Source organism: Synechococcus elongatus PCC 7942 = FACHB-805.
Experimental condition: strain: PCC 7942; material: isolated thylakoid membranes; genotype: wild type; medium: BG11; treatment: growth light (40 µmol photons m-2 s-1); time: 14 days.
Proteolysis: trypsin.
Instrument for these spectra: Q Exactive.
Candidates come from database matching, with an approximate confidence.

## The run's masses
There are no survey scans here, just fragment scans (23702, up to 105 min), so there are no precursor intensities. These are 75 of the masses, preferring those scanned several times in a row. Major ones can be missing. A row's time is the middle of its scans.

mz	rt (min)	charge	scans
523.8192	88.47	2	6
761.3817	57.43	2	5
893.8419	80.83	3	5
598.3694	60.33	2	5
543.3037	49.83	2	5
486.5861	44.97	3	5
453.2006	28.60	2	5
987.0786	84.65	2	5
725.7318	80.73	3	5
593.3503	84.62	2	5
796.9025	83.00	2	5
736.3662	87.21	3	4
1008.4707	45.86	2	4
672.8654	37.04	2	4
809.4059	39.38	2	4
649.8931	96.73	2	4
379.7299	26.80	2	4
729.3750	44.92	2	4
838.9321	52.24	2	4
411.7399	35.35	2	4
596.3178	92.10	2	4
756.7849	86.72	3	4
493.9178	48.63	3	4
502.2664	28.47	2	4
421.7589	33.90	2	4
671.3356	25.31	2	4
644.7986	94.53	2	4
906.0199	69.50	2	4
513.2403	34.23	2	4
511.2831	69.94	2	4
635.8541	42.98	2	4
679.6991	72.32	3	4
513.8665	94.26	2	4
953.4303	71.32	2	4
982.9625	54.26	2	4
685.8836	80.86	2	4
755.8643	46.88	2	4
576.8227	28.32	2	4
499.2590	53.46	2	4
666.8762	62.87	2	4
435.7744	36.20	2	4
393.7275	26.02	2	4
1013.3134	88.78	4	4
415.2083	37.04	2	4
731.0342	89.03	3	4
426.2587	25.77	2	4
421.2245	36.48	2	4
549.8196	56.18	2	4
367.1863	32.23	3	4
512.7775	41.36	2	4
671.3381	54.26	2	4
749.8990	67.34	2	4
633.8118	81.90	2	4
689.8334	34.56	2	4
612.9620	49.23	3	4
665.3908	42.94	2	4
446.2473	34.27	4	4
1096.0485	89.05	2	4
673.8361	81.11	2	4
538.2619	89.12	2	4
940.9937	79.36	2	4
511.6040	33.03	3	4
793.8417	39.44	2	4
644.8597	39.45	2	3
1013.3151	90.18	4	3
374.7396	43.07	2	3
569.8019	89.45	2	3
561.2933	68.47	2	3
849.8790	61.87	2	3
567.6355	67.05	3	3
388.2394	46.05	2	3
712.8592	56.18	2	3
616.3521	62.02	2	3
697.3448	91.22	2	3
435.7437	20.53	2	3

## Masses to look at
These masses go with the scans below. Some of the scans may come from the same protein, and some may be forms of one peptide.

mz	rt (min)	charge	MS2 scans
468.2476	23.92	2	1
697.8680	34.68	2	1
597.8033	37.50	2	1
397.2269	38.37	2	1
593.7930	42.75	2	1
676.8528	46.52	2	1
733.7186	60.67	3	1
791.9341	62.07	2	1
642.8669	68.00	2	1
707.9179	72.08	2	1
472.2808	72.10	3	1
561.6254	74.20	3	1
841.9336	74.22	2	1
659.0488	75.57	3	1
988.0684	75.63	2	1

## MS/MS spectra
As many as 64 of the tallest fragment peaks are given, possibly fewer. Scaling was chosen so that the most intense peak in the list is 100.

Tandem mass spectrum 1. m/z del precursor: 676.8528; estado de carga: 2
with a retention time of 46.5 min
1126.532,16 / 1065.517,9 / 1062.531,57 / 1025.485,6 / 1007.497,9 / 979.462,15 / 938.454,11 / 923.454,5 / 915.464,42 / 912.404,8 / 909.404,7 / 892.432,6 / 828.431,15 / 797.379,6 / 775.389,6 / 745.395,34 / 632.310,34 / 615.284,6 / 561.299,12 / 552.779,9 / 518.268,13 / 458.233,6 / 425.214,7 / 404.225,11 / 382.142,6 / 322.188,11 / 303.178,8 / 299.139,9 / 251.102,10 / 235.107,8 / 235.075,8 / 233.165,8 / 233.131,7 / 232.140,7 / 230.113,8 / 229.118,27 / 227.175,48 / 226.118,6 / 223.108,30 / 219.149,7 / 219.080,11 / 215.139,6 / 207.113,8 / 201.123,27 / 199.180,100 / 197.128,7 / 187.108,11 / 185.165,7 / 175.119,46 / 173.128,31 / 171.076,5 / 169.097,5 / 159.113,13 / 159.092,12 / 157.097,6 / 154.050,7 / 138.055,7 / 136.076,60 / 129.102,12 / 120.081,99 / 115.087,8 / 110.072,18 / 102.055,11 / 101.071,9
Peptide candidates:
* LIFSM(ox)LNNTQR, probability 0.99
From: Twitching motility protein (Synpcc7942_2070, Q31LG9)
Peak annotations:
- a2, 199.180
- imm. F, 120.081
- y9-CH4SO, 1062.531
- b2, 227.175
- y1, 175.119
- y8-CH4SO, 915.464
- y5, 632.310
- y6, 745.395
- y9, 1126.532
- y8, 979.462
- y7-CH4SO, 828.431
- y4, 518.268
- y3, 404.225
- imm. Q, 101.071
- int. TQ, 230.113
- y2, 303.178
- int. SM(ox), 235.075
- int. FS-CO, 207.113
- int. FS, 235.107
- int. FSM(ox), 382.142
- y5-NH3, 615.284
- y7, 892.432

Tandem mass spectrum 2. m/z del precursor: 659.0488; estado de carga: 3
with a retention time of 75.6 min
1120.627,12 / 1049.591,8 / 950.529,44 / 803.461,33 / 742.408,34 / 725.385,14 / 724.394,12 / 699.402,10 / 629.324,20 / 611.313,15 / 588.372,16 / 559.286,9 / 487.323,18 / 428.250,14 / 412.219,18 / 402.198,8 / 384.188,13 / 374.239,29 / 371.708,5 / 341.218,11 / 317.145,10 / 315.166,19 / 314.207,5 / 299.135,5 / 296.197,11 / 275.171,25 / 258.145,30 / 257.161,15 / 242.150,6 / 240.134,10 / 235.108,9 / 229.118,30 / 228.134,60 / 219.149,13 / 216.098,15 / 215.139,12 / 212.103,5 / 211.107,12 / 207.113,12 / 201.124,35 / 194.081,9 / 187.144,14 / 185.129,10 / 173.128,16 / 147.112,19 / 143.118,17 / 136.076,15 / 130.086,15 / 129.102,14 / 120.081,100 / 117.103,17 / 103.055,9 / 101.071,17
Peptide candidates:
* VQLSNSLIAVFSQTLVQK, probability 0.99
From: Twitching motility protein (Synpcc7942_2070, Q31LG9)
Peak annotations:
- imm. F, 120.081
- b2, 228.134
- y8, 950.529
- int. LS, 201.124
- b7, 742.408
- y7, 803.461
- y2-NH3, 258.145
- y3, 374.239
- y2, 275.171
- b6, 629.324
- y1, 147.112
- int. LSN, 315.166
- y4, 487.323
- imm. Q, 101.071
- int. LS-CO, 173.128
- y5, 588.372
- y2-H2O, 257.161
- y1-NH3, 130.086
- b6-H2O, 611.313
- int. SQ, 216.098
- int. TL-CO, 187.144
- b7-NH3, 725.385
- b4, 428.250
- y1-H2O, 129.102
- b2-NH3, 211.107
- b7-H2O, 724.394
- y10, 1120.627
- int. FS-CO, 207.113
- int. TL, 215.139
- b3, 341.218
- int. SLI-H2O, 296.197
- int. SQT, 317.145
- y6-NH3, 699.402
- int. IA, 185.129
- int. FS, 235.108
- int. LSNS, 402.198
- y9, 1049.591
- int. QL, 242.150
- int. SQT-H2O, 299.135
- int. SLI, 314.207

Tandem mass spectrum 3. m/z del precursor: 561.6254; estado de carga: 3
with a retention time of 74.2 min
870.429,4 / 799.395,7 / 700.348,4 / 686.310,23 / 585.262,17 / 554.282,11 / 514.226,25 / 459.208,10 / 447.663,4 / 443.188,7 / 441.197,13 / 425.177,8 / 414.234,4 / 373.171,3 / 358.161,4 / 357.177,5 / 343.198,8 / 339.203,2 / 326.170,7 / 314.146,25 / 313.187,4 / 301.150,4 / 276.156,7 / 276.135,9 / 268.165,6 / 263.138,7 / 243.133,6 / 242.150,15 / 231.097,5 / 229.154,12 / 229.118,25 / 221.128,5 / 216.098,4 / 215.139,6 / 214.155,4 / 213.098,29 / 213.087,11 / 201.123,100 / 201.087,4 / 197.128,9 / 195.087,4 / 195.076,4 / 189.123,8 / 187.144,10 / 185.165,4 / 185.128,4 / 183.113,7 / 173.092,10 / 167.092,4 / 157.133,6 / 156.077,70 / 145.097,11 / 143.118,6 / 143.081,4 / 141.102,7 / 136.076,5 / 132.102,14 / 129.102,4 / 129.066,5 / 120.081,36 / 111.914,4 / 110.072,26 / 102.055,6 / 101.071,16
Peptide candidates:
* DLETIQLAITAAETGH, probability 0.99
From: Twitching motility protein (Synpcc7942_2070, Q31LG9)
Peak annotations:
- a2, 201.123
- y1, 156.077
- y2, 213.098
- imm. H, 110.072
- y3, 314.146
- y5, 514.226
- b2, 229.118
- y7, 686.310
- y6, 585.262
- imm. Q, 101.071
- int. IQ, 242.150
- b4-H2O, 441.197
- b5-H2O, 554.282
- int. ET-H2O, 213.087
- int. TA-CO, 145.097
- int. TI-CO, 187.144
- int. TA, 173.092
- b4, 459.208
- int. TI-H2O, 197.128
- y4-H2O, 425.177
- int. TIQ, 343.198
- y8, 799.395
- y4, 443.188
- int. LE, 243.133
- imm. E, 102.055
- int. TI, 215.139
- int. LA-CO, 157.133
- int. ET, 231.097
- int. QLA, 313.187
- y2-H2O, 195.087
- b6, 700.348
- int. IQ-CO, 214.155
- b3, 358.161
- y9, 870.429
- int. AE, 201.087
- int. AA, 143.081
- int. LA, 185.128
- int. TAAE, 373.171

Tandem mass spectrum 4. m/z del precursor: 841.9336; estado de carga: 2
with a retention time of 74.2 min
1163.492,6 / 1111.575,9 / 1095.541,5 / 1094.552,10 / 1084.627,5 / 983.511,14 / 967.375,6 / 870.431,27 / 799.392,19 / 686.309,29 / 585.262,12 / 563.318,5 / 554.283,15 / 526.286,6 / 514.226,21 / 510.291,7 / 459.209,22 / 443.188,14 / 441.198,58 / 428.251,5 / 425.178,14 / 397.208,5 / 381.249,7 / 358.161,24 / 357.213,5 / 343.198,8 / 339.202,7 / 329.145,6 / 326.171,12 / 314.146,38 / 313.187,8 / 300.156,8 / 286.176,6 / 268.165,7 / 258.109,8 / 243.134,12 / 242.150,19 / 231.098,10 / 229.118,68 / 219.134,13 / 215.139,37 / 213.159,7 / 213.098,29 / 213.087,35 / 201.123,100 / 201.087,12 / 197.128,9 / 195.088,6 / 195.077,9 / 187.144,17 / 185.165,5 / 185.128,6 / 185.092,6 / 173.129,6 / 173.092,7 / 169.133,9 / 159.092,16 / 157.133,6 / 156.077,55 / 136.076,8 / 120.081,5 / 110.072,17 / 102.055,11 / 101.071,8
The same neutral mass as scan 3, in a different charge state and at about the same time. The peaks in common include scan 3's y2, y3, y4, y5, y6, y7, y8 and y9.
Peptide candidates:
* DLETIQLAITAAETGH, probability 0.99
From: Twitching motility protein (Synpcc7942_2070, Q31LG9)
Peak annotations:
- a2, 201.123
- b2, 229.118
- b4-H2O, 441.198
- y1, 156.077
- y3, 314.146
- int. TI, 215.139
- int. ET-H2O, 213.087
- y7, 686.309
- y2, 213.098
- y9, 870.431
- b3, 358.161
- b4, 459.209
- y5, 514.226
- int. IQ, 242.150
- y8, 799.392
- int. TI-CO, 187.144
- imm. H, 110.072
- b5-H2O, 554.283
- y4-H2O, 425.178
- y4, 443.188
- y10, 983.511
- int. AE, 201.087
- y6, 585.262
- int. LE, 243.134
- imm. E, 102.055
- y11-NH3, 1094.552
- int. ET, 231.098
- y11, 1111.575
- int. TI-H2O, 197.128
- int. TIQ, 343.198
- int. QLA, 313.187
- imm. Q, 101.071
- int. TA, 173.092
- int. AIT-H2O, 268.165
- int. LA, 185.128
- int. LA-CO, 157.133
- int. AIT, 286.176
- y2-H2O, 195.088
- int. AITA, 357.213

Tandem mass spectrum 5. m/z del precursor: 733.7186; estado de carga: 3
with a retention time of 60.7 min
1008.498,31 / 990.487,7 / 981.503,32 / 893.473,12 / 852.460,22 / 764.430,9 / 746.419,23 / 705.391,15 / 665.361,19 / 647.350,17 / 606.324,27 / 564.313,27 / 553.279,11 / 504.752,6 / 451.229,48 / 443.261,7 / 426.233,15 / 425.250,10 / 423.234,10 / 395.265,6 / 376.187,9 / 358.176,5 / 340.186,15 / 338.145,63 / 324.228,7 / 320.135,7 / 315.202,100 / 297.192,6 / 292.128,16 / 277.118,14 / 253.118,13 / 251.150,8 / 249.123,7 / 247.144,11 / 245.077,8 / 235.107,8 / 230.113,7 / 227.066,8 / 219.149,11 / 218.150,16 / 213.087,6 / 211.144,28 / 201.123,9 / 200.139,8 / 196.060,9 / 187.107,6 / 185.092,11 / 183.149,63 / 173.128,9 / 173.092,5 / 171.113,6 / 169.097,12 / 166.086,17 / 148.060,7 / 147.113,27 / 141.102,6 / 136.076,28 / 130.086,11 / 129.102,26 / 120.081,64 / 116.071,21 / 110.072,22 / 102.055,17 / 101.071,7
Peptide candidates:
* AEHIITVEDPIEFVYQPAK, probability 0.99
From: Twitching motility protein (Synpcc7942_2070, Q31LG9)
Peak annotations:
- y3, 315.202
- imm. F, 120.081
- int. PI-CO, 183.149
- b3, 338.145
- b4, 451.229
- y8, 981.503
- b9, 1008.498
- imm. Y, 136.076
- int. PI, 211.144
- y1, 147.113
- y5, 606.324
- b5, 564.313
- y1-H2O, 129.102
- b7-H2O, 746.419
- imm. H, 110.072
- y7, 852.460
- b6, 665.361
- b6-H2O, 647.350
- imm. E, 102.055
- int. YQ, 292.128
- y2, 218.150
- y4-NH3, 426.233
- y6, 705.391
- int. PIE, 340.186
- int. EF, 277.118
- b8, 893.473
- int. PA, 169.097
- y1-NH3, 130.086
- int. FV-CO, 219.149
- int. FV, 247.144
- b10²⁺, 553.279
- int. DP-CO, 185.092
- y4-H2O, 425.250
- a4, 423.234
- b7, 764.430
- y2-NH3, 201.123
- int. EFV, 376.187
- int. ED-H2O, 227.066
- int. HI, 251.150
- y2-H2O, 200.139
- int. ED, 245.077
- int. EF-CO, 249.123
- y4, 443.261
- b3-H2O, 320.135
- imm. Q, 101.071
- b9-H2O, 990.487
- int. DP, 213.087
- y3-H2O, 297.192
- b9²⁺, 504.752
- int. PA-CO, 141.102
- int. EFV-H2O, 358.176
- a2, 173.092

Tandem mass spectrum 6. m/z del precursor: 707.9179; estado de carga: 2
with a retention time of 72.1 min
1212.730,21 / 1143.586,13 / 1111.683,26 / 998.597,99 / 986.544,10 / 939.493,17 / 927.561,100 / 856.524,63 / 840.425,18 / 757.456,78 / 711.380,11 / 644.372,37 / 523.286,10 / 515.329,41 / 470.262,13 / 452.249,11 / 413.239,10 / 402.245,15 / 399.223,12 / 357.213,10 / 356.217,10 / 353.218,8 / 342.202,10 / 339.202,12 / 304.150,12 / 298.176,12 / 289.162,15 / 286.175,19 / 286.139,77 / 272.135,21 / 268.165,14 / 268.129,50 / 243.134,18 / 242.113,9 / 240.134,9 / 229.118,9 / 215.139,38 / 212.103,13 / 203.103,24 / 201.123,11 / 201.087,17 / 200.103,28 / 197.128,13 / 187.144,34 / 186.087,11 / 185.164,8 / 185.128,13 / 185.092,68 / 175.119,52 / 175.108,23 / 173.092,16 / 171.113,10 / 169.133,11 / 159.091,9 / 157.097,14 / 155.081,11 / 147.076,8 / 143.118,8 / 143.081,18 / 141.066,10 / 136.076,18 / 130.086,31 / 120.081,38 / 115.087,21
Peptide candidates:
* TTTLAAVIELINR, probability 0.99
From: Twitching motility protein (Synpcc7942_2070, Q31LG9)
Peak annotations:
- y8, 927.561
- y9, 998.597
- y6, 757.456
- b3-H2O, 286.139
- b2-H2O, 185.092
- y7, 856.524
- y1, 175.119
- y4, 515.329
- int. TL, 215.139
- y5, 644.372
- int. TL-CO, 187.144
- y10, 1111.683
- b2, 203.103
- a2, 175.108
- int. AA-CO, 115.087
- y11, 1212.730
- y2-NH3, 272.135
- int. TLA, 286.175
- int. AA, 143.081
- int. IE, 243.134
- y3, 402.245
- y2, 289.162
- int. TLA-H2O, 268.165
- int. TL-H2O, 197.128
- b5-H2O, 470.262
- int. LA, 185.128
- b3, 304.150
- b4-H2O, 399.223
- int. IEL, 356.217
- int. VIE, 342.202
- int. TLAA, 357.213
- int. AV, 171.113
- int. AVIE, 413.239
- int. AV-CO, 143.118

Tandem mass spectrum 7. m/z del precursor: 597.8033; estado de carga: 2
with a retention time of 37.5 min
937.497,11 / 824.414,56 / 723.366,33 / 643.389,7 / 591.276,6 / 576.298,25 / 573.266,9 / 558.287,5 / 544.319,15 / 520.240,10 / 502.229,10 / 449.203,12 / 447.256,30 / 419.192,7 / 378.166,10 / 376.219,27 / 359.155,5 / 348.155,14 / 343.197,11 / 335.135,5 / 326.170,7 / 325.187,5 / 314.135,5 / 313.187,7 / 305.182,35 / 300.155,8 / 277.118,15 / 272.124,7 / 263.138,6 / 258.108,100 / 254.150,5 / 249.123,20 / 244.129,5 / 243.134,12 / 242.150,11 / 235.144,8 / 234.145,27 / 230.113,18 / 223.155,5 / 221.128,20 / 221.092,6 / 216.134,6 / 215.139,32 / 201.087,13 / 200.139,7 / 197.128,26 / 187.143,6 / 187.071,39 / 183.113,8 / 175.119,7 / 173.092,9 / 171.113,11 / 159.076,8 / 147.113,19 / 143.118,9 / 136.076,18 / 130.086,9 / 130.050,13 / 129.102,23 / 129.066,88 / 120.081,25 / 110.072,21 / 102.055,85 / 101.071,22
Peptide candidates:
* AGEITFEAAASK, probability 0.99
From: Twitching motility protein (Synpcc7942_2070, Q31LG9)
Peak annotations:
- b3, 258.108
- b2, 129.066
- imm. E, 102.055
- y8, 824.414
- int. GE, 187.071
- y3, 305.182
- y7, 723.366
- int. IT, 215.139
- y5, 447.256
- y2, 234.145
- y4, 376.219
- int. IT-H2O, 197.128
- imm. F, 120.081
- y6, 576.298
- y1-H2O, 129.102
- a2, 101.071
- int. TF, 249.123
- int. TF-CO, 221.128
- y1, 147.113
- a3, 230.113
- int. FE, 277.118
- int. FEA, 348.155
- int. EA, 201.087
- int. TFEA, 449.203
- int. EI, 243.134
- y9, 937.497
- int. TFE, 378.166
- int. EA-CO, 173.092
- y1-NH3, 130.086
- int. AS, 159.076
- int. GEI, 300.155
- int. EAA, 272.124
- int. FEAA, 419.192
- int. IT-CO, 187.143
- y2-H2O, 216.134
- y6-H2O, 558.287

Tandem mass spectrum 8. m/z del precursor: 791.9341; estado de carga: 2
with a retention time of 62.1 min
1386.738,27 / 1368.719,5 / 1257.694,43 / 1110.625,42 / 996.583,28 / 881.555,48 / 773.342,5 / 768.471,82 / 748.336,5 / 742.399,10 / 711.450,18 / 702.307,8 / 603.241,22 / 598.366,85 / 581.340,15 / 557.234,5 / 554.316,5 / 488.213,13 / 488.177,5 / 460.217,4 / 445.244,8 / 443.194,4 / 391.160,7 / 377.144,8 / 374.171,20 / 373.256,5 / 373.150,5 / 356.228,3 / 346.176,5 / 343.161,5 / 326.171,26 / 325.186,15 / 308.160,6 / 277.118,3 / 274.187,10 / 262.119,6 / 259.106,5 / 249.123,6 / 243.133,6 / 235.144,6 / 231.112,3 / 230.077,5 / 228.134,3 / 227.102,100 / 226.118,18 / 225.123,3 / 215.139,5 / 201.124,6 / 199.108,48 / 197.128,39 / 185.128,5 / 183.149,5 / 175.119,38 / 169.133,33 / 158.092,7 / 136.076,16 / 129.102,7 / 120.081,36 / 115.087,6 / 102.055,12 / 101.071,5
Peptide candidates:
* VPEFNDLGLPQVVR, probability 0.99
From: Twitching motility protein (Synpcc7942_2070, Q31LG9)
Peak annotations:
- int. PE, 227.102
- y5, 598.366
- y7, 768.471
- y8, 881.555
- int. PE-CO, 199.108
- y11, 1257.694
- y10, 1110.625
- b2, 197.128
- y1, 175.119
- imm. F, 120.081
- a2, 169.133
- y9, 996.583
- y12, 1386.738
- b3, 326.171
- int. PEFND, 603.241
- int. PEF, 374.171
- y6, 711.450
- int. PQ, 226.118
- int. PQV, 325.186
- y5-NH3, 581.340
- int. PEFN, 488.213
- imm. E, 102.055
- y2, 274.187
- y13²⁺, 742.399
- int. FND, 377.144
- b6, 702.307
- int. EFN, 391.160
- y1-NH3, 158.092
- int. EF-CO, 249.123
- b3-H2O, 308.160
- int. FN, 262.119
- y12-H2O, 1368.719
- int. ND, 230.077
- int. NDL, 343.161
- int. EFN-H2O, 373.150
- int. EF-H2O, 259.106
- imm. Q, 101.071
- y3, 373.256
- y3-NH3, 356.228
- int. EF, 277.118
- int. QV, 228.134

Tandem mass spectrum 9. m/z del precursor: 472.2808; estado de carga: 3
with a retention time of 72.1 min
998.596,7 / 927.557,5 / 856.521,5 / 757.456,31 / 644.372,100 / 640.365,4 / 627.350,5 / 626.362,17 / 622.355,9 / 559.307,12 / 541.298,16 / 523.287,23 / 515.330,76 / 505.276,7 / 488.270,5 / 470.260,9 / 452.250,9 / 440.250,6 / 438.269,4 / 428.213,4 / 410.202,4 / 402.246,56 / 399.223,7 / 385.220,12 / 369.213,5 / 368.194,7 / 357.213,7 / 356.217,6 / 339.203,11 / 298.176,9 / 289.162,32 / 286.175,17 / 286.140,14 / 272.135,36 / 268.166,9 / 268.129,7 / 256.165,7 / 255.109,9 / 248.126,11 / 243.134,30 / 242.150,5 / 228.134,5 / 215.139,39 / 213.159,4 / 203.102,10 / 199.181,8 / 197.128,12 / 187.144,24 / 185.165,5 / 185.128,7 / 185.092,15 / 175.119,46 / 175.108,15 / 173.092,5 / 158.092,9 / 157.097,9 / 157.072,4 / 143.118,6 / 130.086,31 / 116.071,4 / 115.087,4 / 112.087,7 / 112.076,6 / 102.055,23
Same neutral mass as scan 6, at another charge and at about the same time. Shared peaks include scan 6's y2, y3, y4, y5, y6, y7, y8 and y9.
Peptide candidates:
* TTTLAAVIELINR, probability 0.99
From: Twitching motility protein (Synpcc7942_2070, Q31LG9)
Peak annotations:
- y5, 644.372
- y4, 515.330
- y3, 402.246
- y1, 175.119
- int. TL, 215.139
- y2-NH3, 272.135
- y2, 289.162
- y6, 757.456
- int. IE, 243.134
- int. TL-CO, 187.144
- imm. E, 102.055
- int. TLA, 286.175
- y5-H2O, 626.362
- b6-H2O, 541.298
- a2, 175.108
- b2-H2O, 185.092
- b3-H2O, 286.140
- int. TL-H2O, 197.128
- y3-NH3, 385.220
- b6, 559.307
- b2, 203.102
- b5-H2O, 470.260
- y1-NH3, 158.092
- int. TLA-H2O, 268.166
- y9, 998.596
- int. TLAA, 357.213
- b4-H2O, 399.223
- imm. R-NH3, 112.087
- int. LA, 185.128
- int. LAA, 256.165
- int. IEL, 356.217
- int. VI-CO, 185.165
- int. IN, 228.134
- y8, 927.557
- int. AAV, 242.150
- b5, 488.270
- y7, 856.521
- y5-NH3, 627.350
- int. VI, 213.159
- b7-H2O, 640.365

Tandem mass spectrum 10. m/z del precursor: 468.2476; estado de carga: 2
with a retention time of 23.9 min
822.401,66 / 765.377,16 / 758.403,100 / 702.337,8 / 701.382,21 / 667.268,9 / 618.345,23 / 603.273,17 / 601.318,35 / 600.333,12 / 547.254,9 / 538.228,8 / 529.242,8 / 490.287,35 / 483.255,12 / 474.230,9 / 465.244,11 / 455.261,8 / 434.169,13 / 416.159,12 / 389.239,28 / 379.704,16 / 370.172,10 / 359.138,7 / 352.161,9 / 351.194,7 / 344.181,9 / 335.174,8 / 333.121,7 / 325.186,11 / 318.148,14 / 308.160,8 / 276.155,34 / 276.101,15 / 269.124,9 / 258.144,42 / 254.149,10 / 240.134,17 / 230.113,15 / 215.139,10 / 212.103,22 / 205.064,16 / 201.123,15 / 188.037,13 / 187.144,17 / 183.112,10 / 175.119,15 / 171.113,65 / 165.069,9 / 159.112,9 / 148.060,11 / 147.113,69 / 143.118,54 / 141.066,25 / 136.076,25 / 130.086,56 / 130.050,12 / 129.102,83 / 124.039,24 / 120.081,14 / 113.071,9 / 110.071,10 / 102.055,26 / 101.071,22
Peptide candidates:
* LGM(ox)QTLEK, probability 0.99
From: Twitching motility protein (Synpcc7942_2070, Q31LG9)
Peak annotations:
- y7-CH4SO, 758.403
- y1-H2O, 129.102
- y1, 147.113
- y7, 822.401
- b2, 171.113
- y1-NH3, 130.086
- a2, 143.118
- y2-H2O, 258.144
- y4, 490.287
- y5-NH3, 601.318
- y2, 276.155
- y3, 389.239
- imm. E, 102.055
- y5, 618.345
- int. QT-H2O, 212.103
- imm. Q, 101.071
- y6-CH4SO, 701.382
- int. TL-CO, 187.144
- y6, 765.377
- int. GM(ox), 205.064
- int. QT, 230.113
- int. M(ox)Q, 276.101
- b3, 318.148
- int. GM(ox)QT, 434.169
- b5-CH4SO, 483.255
- y5-H2O, 600.333
- int. TL, 215.139
- b3-CH4SO, 254.149
- int. TLE, 344.181
- b5, 547.254
- b5-H2O, 529.242
- int. GM(ox)Q, 333.121

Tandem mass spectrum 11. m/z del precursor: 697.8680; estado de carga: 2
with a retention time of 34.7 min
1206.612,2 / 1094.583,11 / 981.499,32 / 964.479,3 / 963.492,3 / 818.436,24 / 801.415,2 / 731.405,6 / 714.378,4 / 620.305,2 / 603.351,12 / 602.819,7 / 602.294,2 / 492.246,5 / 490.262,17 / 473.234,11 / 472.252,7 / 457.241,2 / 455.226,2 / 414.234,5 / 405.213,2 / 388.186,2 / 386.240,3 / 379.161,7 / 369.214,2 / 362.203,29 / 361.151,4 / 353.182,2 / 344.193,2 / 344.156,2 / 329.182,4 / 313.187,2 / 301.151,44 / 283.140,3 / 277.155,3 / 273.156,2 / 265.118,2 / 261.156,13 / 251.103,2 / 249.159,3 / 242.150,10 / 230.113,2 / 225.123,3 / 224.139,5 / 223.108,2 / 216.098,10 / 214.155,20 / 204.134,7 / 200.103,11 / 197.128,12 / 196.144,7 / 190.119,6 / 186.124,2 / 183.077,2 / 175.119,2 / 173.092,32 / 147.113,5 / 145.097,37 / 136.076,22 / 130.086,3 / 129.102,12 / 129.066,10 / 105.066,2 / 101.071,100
Peptide candidates:
* TAQIYSQIQTGGK, probability 0.99
From: Twitching motility protein (Synpcc7942_2070, Q31LG9)
Peak annotations:
- imm. Q, 101.071
- b3, 301.151
- a2, 145.097
- b2, 173.092
- y9, 981.499
- y4, 362.203
- y8, 818.436
- imm. Y, 136.076
- int. QI-CO, 214.155
- y5, 490.262
- y3, 261.156
- y1-H2O, 129.102
- y6, 603.351
- y5-NH3, 473.234
- int. AQ, 200.103
- y10, 1094.583
- int. SQ, 216.098
- int. QI, 242.150
- y5-H2O, 472.252
- int. YSQ, 379.161
- y2, 204.134
- y11-H2O²⁺, 602.819
- y7, 731.405
- int. QIYS, 492.246
- b4, 414.234
- y1, 147.113
- int. YSQ-H2O, 361.151
- int. SQI, 329.182
- y7-NH3, 714.378
- y1-NH3, 130.086
- y9-H2O, 963.492
- a4, 386.240
- y9-NH3, 964.479
- int. IY, 277.155
- int. IY-CO, 249.159
- b3-H2O, 283.140
- int. QIY, 405.213
- int. SQIQ, 457.241
- int. YS-CO, 223.108
- int. AQI, 313.187
- y8-NH3, 801.415
- int. YS, 251.103
- y2-H2O, 186.124
- a3, 273.156
- y4-H2O, 344.193
- int. QT, 230.113
- int. QTGG, 344.156

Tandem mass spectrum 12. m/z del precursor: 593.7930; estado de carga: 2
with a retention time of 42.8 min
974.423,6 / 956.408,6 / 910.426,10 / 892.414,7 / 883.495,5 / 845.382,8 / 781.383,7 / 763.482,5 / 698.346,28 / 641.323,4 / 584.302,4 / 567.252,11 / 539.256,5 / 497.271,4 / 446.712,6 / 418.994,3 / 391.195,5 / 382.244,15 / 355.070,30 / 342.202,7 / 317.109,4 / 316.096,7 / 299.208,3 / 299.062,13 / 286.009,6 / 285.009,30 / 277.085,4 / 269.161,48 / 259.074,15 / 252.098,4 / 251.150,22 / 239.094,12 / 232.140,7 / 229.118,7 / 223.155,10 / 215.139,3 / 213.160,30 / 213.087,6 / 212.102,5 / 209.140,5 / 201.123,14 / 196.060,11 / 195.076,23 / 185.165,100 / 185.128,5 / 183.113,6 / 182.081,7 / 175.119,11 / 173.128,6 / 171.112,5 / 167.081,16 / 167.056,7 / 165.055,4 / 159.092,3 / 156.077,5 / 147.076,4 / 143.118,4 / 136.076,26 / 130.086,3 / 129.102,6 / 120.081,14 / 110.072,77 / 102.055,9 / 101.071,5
Peptide candidates:
* LVEM(ox)GGSDLHL, probability 0.99
From: Twitching motility protein (Synpcc7942_2070, Q31LG9)
Peak annotations:
- a2, 185.165
- imm. H, 110.072
- y2, 269.161
- b2, 213.160
- y7, 698.346
- y2-H2O, 251.150
- int. EM(ox)-H2O, 259.074
- y3, 382.244
- int. VE-CO, 201.123
- y9-CH4SO, 910.426
- imm. E, 102.055
- y8, 845.382
- y8-CH4SO, 781.383
- int. VE, 229.118
- b3, 342.202
- y9, 974.423
- y9-H2O, 956.408
- y4, 497.271
- y6, 641.323
- int. EM(ox), 277.085
- y5, 584.302
- int. GGSD, 317.109

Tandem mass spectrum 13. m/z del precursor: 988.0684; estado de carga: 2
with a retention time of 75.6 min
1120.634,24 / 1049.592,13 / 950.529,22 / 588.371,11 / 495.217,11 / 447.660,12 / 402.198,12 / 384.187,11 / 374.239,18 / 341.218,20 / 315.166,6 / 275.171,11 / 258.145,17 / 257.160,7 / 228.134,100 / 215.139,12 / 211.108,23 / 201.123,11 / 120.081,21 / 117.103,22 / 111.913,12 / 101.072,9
Same neutral mass as scan 2, in a different charge state and at about the same time. Shared peaks include that scan's b2, b3, y2, y3, y5, y8, y9 and y10.
Peptide candidates:
* VQLSNSLIAVFSQTLVQK, probability 0.90
From: Twitching motility protein (Synpcc7942_2070, Q31LG9)
Peak annotations:
- b2, 228.134
- y10, 1120.634
- b2-NH3, 211.108
- y8, 950.529
- imm. F, 120.081
- b3, 341.218
- y3, 374.239
- y2-NH3, 258.145
- y9, 1049.592
- int. TL, 215.139
- int. LSNS, 402.198
- y5, 588.371
- y2, 275.171
- int. LS, 201.123
- imm. Q, 101.072
- y2-H2O, 257.160
- int. LSN, 315.166

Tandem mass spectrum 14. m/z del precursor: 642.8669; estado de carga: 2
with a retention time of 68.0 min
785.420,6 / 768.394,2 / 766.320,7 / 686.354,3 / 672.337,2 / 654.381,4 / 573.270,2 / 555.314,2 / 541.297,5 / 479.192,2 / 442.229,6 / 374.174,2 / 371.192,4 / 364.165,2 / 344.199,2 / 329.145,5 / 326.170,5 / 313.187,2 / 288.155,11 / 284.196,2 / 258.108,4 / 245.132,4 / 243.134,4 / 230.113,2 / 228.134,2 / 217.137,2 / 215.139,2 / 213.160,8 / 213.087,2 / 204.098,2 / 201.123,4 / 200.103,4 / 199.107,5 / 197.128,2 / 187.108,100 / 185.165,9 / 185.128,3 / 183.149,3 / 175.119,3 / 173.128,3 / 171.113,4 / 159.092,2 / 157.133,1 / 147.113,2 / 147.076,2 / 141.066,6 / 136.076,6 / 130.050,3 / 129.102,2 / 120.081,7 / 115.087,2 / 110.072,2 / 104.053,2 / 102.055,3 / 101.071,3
Peptide candidates:
* VLAQEIMIVTPA, probability 0.99
From: Twitching motility protein (Synpcc7942_2070, Q31LG9)
Peak annotations:
- y2, 187.108
- y3, 288.155
- a2, 185.165
- b2, 213.160
- int. LAQE, 442.229
- b7, 785.420
- int. AQE, 329.145
- b5, 541.297
- int. TP, 199.107
- int. IM, 245.132
- int. VT, 201.123
- int. TP-CO, 171.113
- int. QEI, 371.192
- int. QE, 258.108
- int. AQ, 200.103
- int. EI, 243.134
- b6, 654.381
- imm. Q, 101.071
- imm. E, 102.055
- int. VT-CO, 173.128
- int. LA, 185.128
- int. LAQ, 313.187
- imm. M, 104.053
- int. QE-CO, 230.113
- int. MIV, 344.199
- int. EI-CO, 215.139
- b3, 284.196
- int. EIM, 374.174
- b7-NH3, 768.394
- int. IM-CO, 217.137
- int. LA-CO, 157.133

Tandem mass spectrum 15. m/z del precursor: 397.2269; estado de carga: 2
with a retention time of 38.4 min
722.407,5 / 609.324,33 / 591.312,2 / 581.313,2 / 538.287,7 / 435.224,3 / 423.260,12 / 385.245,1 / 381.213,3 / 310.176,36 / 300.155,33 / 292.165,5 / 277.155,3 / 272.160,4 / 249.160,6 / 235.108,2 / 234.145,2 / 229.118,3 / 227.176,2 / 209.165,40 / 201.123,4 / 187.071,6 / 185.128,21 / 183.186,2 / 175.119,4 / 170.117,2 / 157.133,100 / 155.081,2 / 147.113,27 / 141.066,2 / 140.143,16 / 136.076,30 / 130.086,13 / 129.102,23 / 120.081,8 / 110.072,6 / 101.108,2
Peptide candidates:
* ALADLYK, probability 0.99
From: Twitching motility protein (Synpcc7942_2070, Q31LG9)
Peak annotations:
- a2, 157.133
- y2, 310.176
- y5, 609.324
- int. LAD, 300.155
- imm. Y, 136.076
- y1, 147.113
- y1-H2O, 129.102
- b2, 185.128
- y1-NH3, 130.086
- y3, 423.260
- y4, 538.287
- int. LY-CO, 249.160
- int. AD, 187.071
- y6, 722.407
- y2-H2O, 292.165
- int. DL-CO, 201.123
- int. DL, 229.118
- int. LY, 277.155
- y5-H2O, 591.312
- imm. K, 101.108

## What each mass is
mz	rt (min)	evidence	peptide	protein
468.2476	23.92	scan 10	LGM(ox)QTLEK	Twitching motility protein (Q31LG9)
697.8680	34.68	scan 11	TAQIYSQIQTGGK	Twitching motility protein (Q31LG9)
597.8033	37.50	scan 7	AGEITFEAAASK	Twitching motility protein (Q31LG9)
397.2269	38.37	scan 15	ALADLYK	Twitching motility protein (Q31LG9)
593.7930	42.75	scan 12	LVEM(ox)GGSDLHL	Twitching motility protein (Q31LG9)
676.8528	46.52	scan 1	LIFSM(ox)LNNTQR	Twitching motility protein (Q31LG9)
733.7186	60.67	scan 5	AEHIITVEDPIEFVYQPAK	Twitching motility protein (Q31LG9)
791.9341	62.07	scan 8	VPEFNDLGLPQVVR	Twitching motility protein (Q31LG9)
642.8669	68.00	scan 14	VLAQEIMIVTPA	Twitching motility protein (Q31LG9)
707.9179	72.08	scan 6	TTTLAAVIELINR	Twitching motility protein (Q31LG9)
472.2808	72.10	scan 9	TTTLAAVIELINR	Twitching motility protein (Q31LG9)
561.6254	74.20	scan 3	DLETIQLAITAAETGH	Twitching motility protein (Q31LG9)
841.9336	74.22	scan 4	DLETIQLAITAAETGH	Twitching motility protein (Q31LG9)
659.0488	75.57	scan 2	VQLSNSLIAVFSQTLVQK	Twitching motility protein (Q31LG9)
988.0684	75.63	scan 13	VQLSNSLIAVFSQTLVQK	Twitching motility protein (Q31LG9)

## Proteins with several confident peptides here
- Scans 1, 2, 3, 4, 5, 6, 7, 8, 9, 10, 11, 12, 13, 14 and 15: 12 peptides of Twitching motility protein (Synpcc7942_2070, Q31LG9). These scans cover residues 12-22, 52-62, 105-118, 139-151, 154-172, 209-224, 256-273, 284-295 and 305-344 of its 362 residues.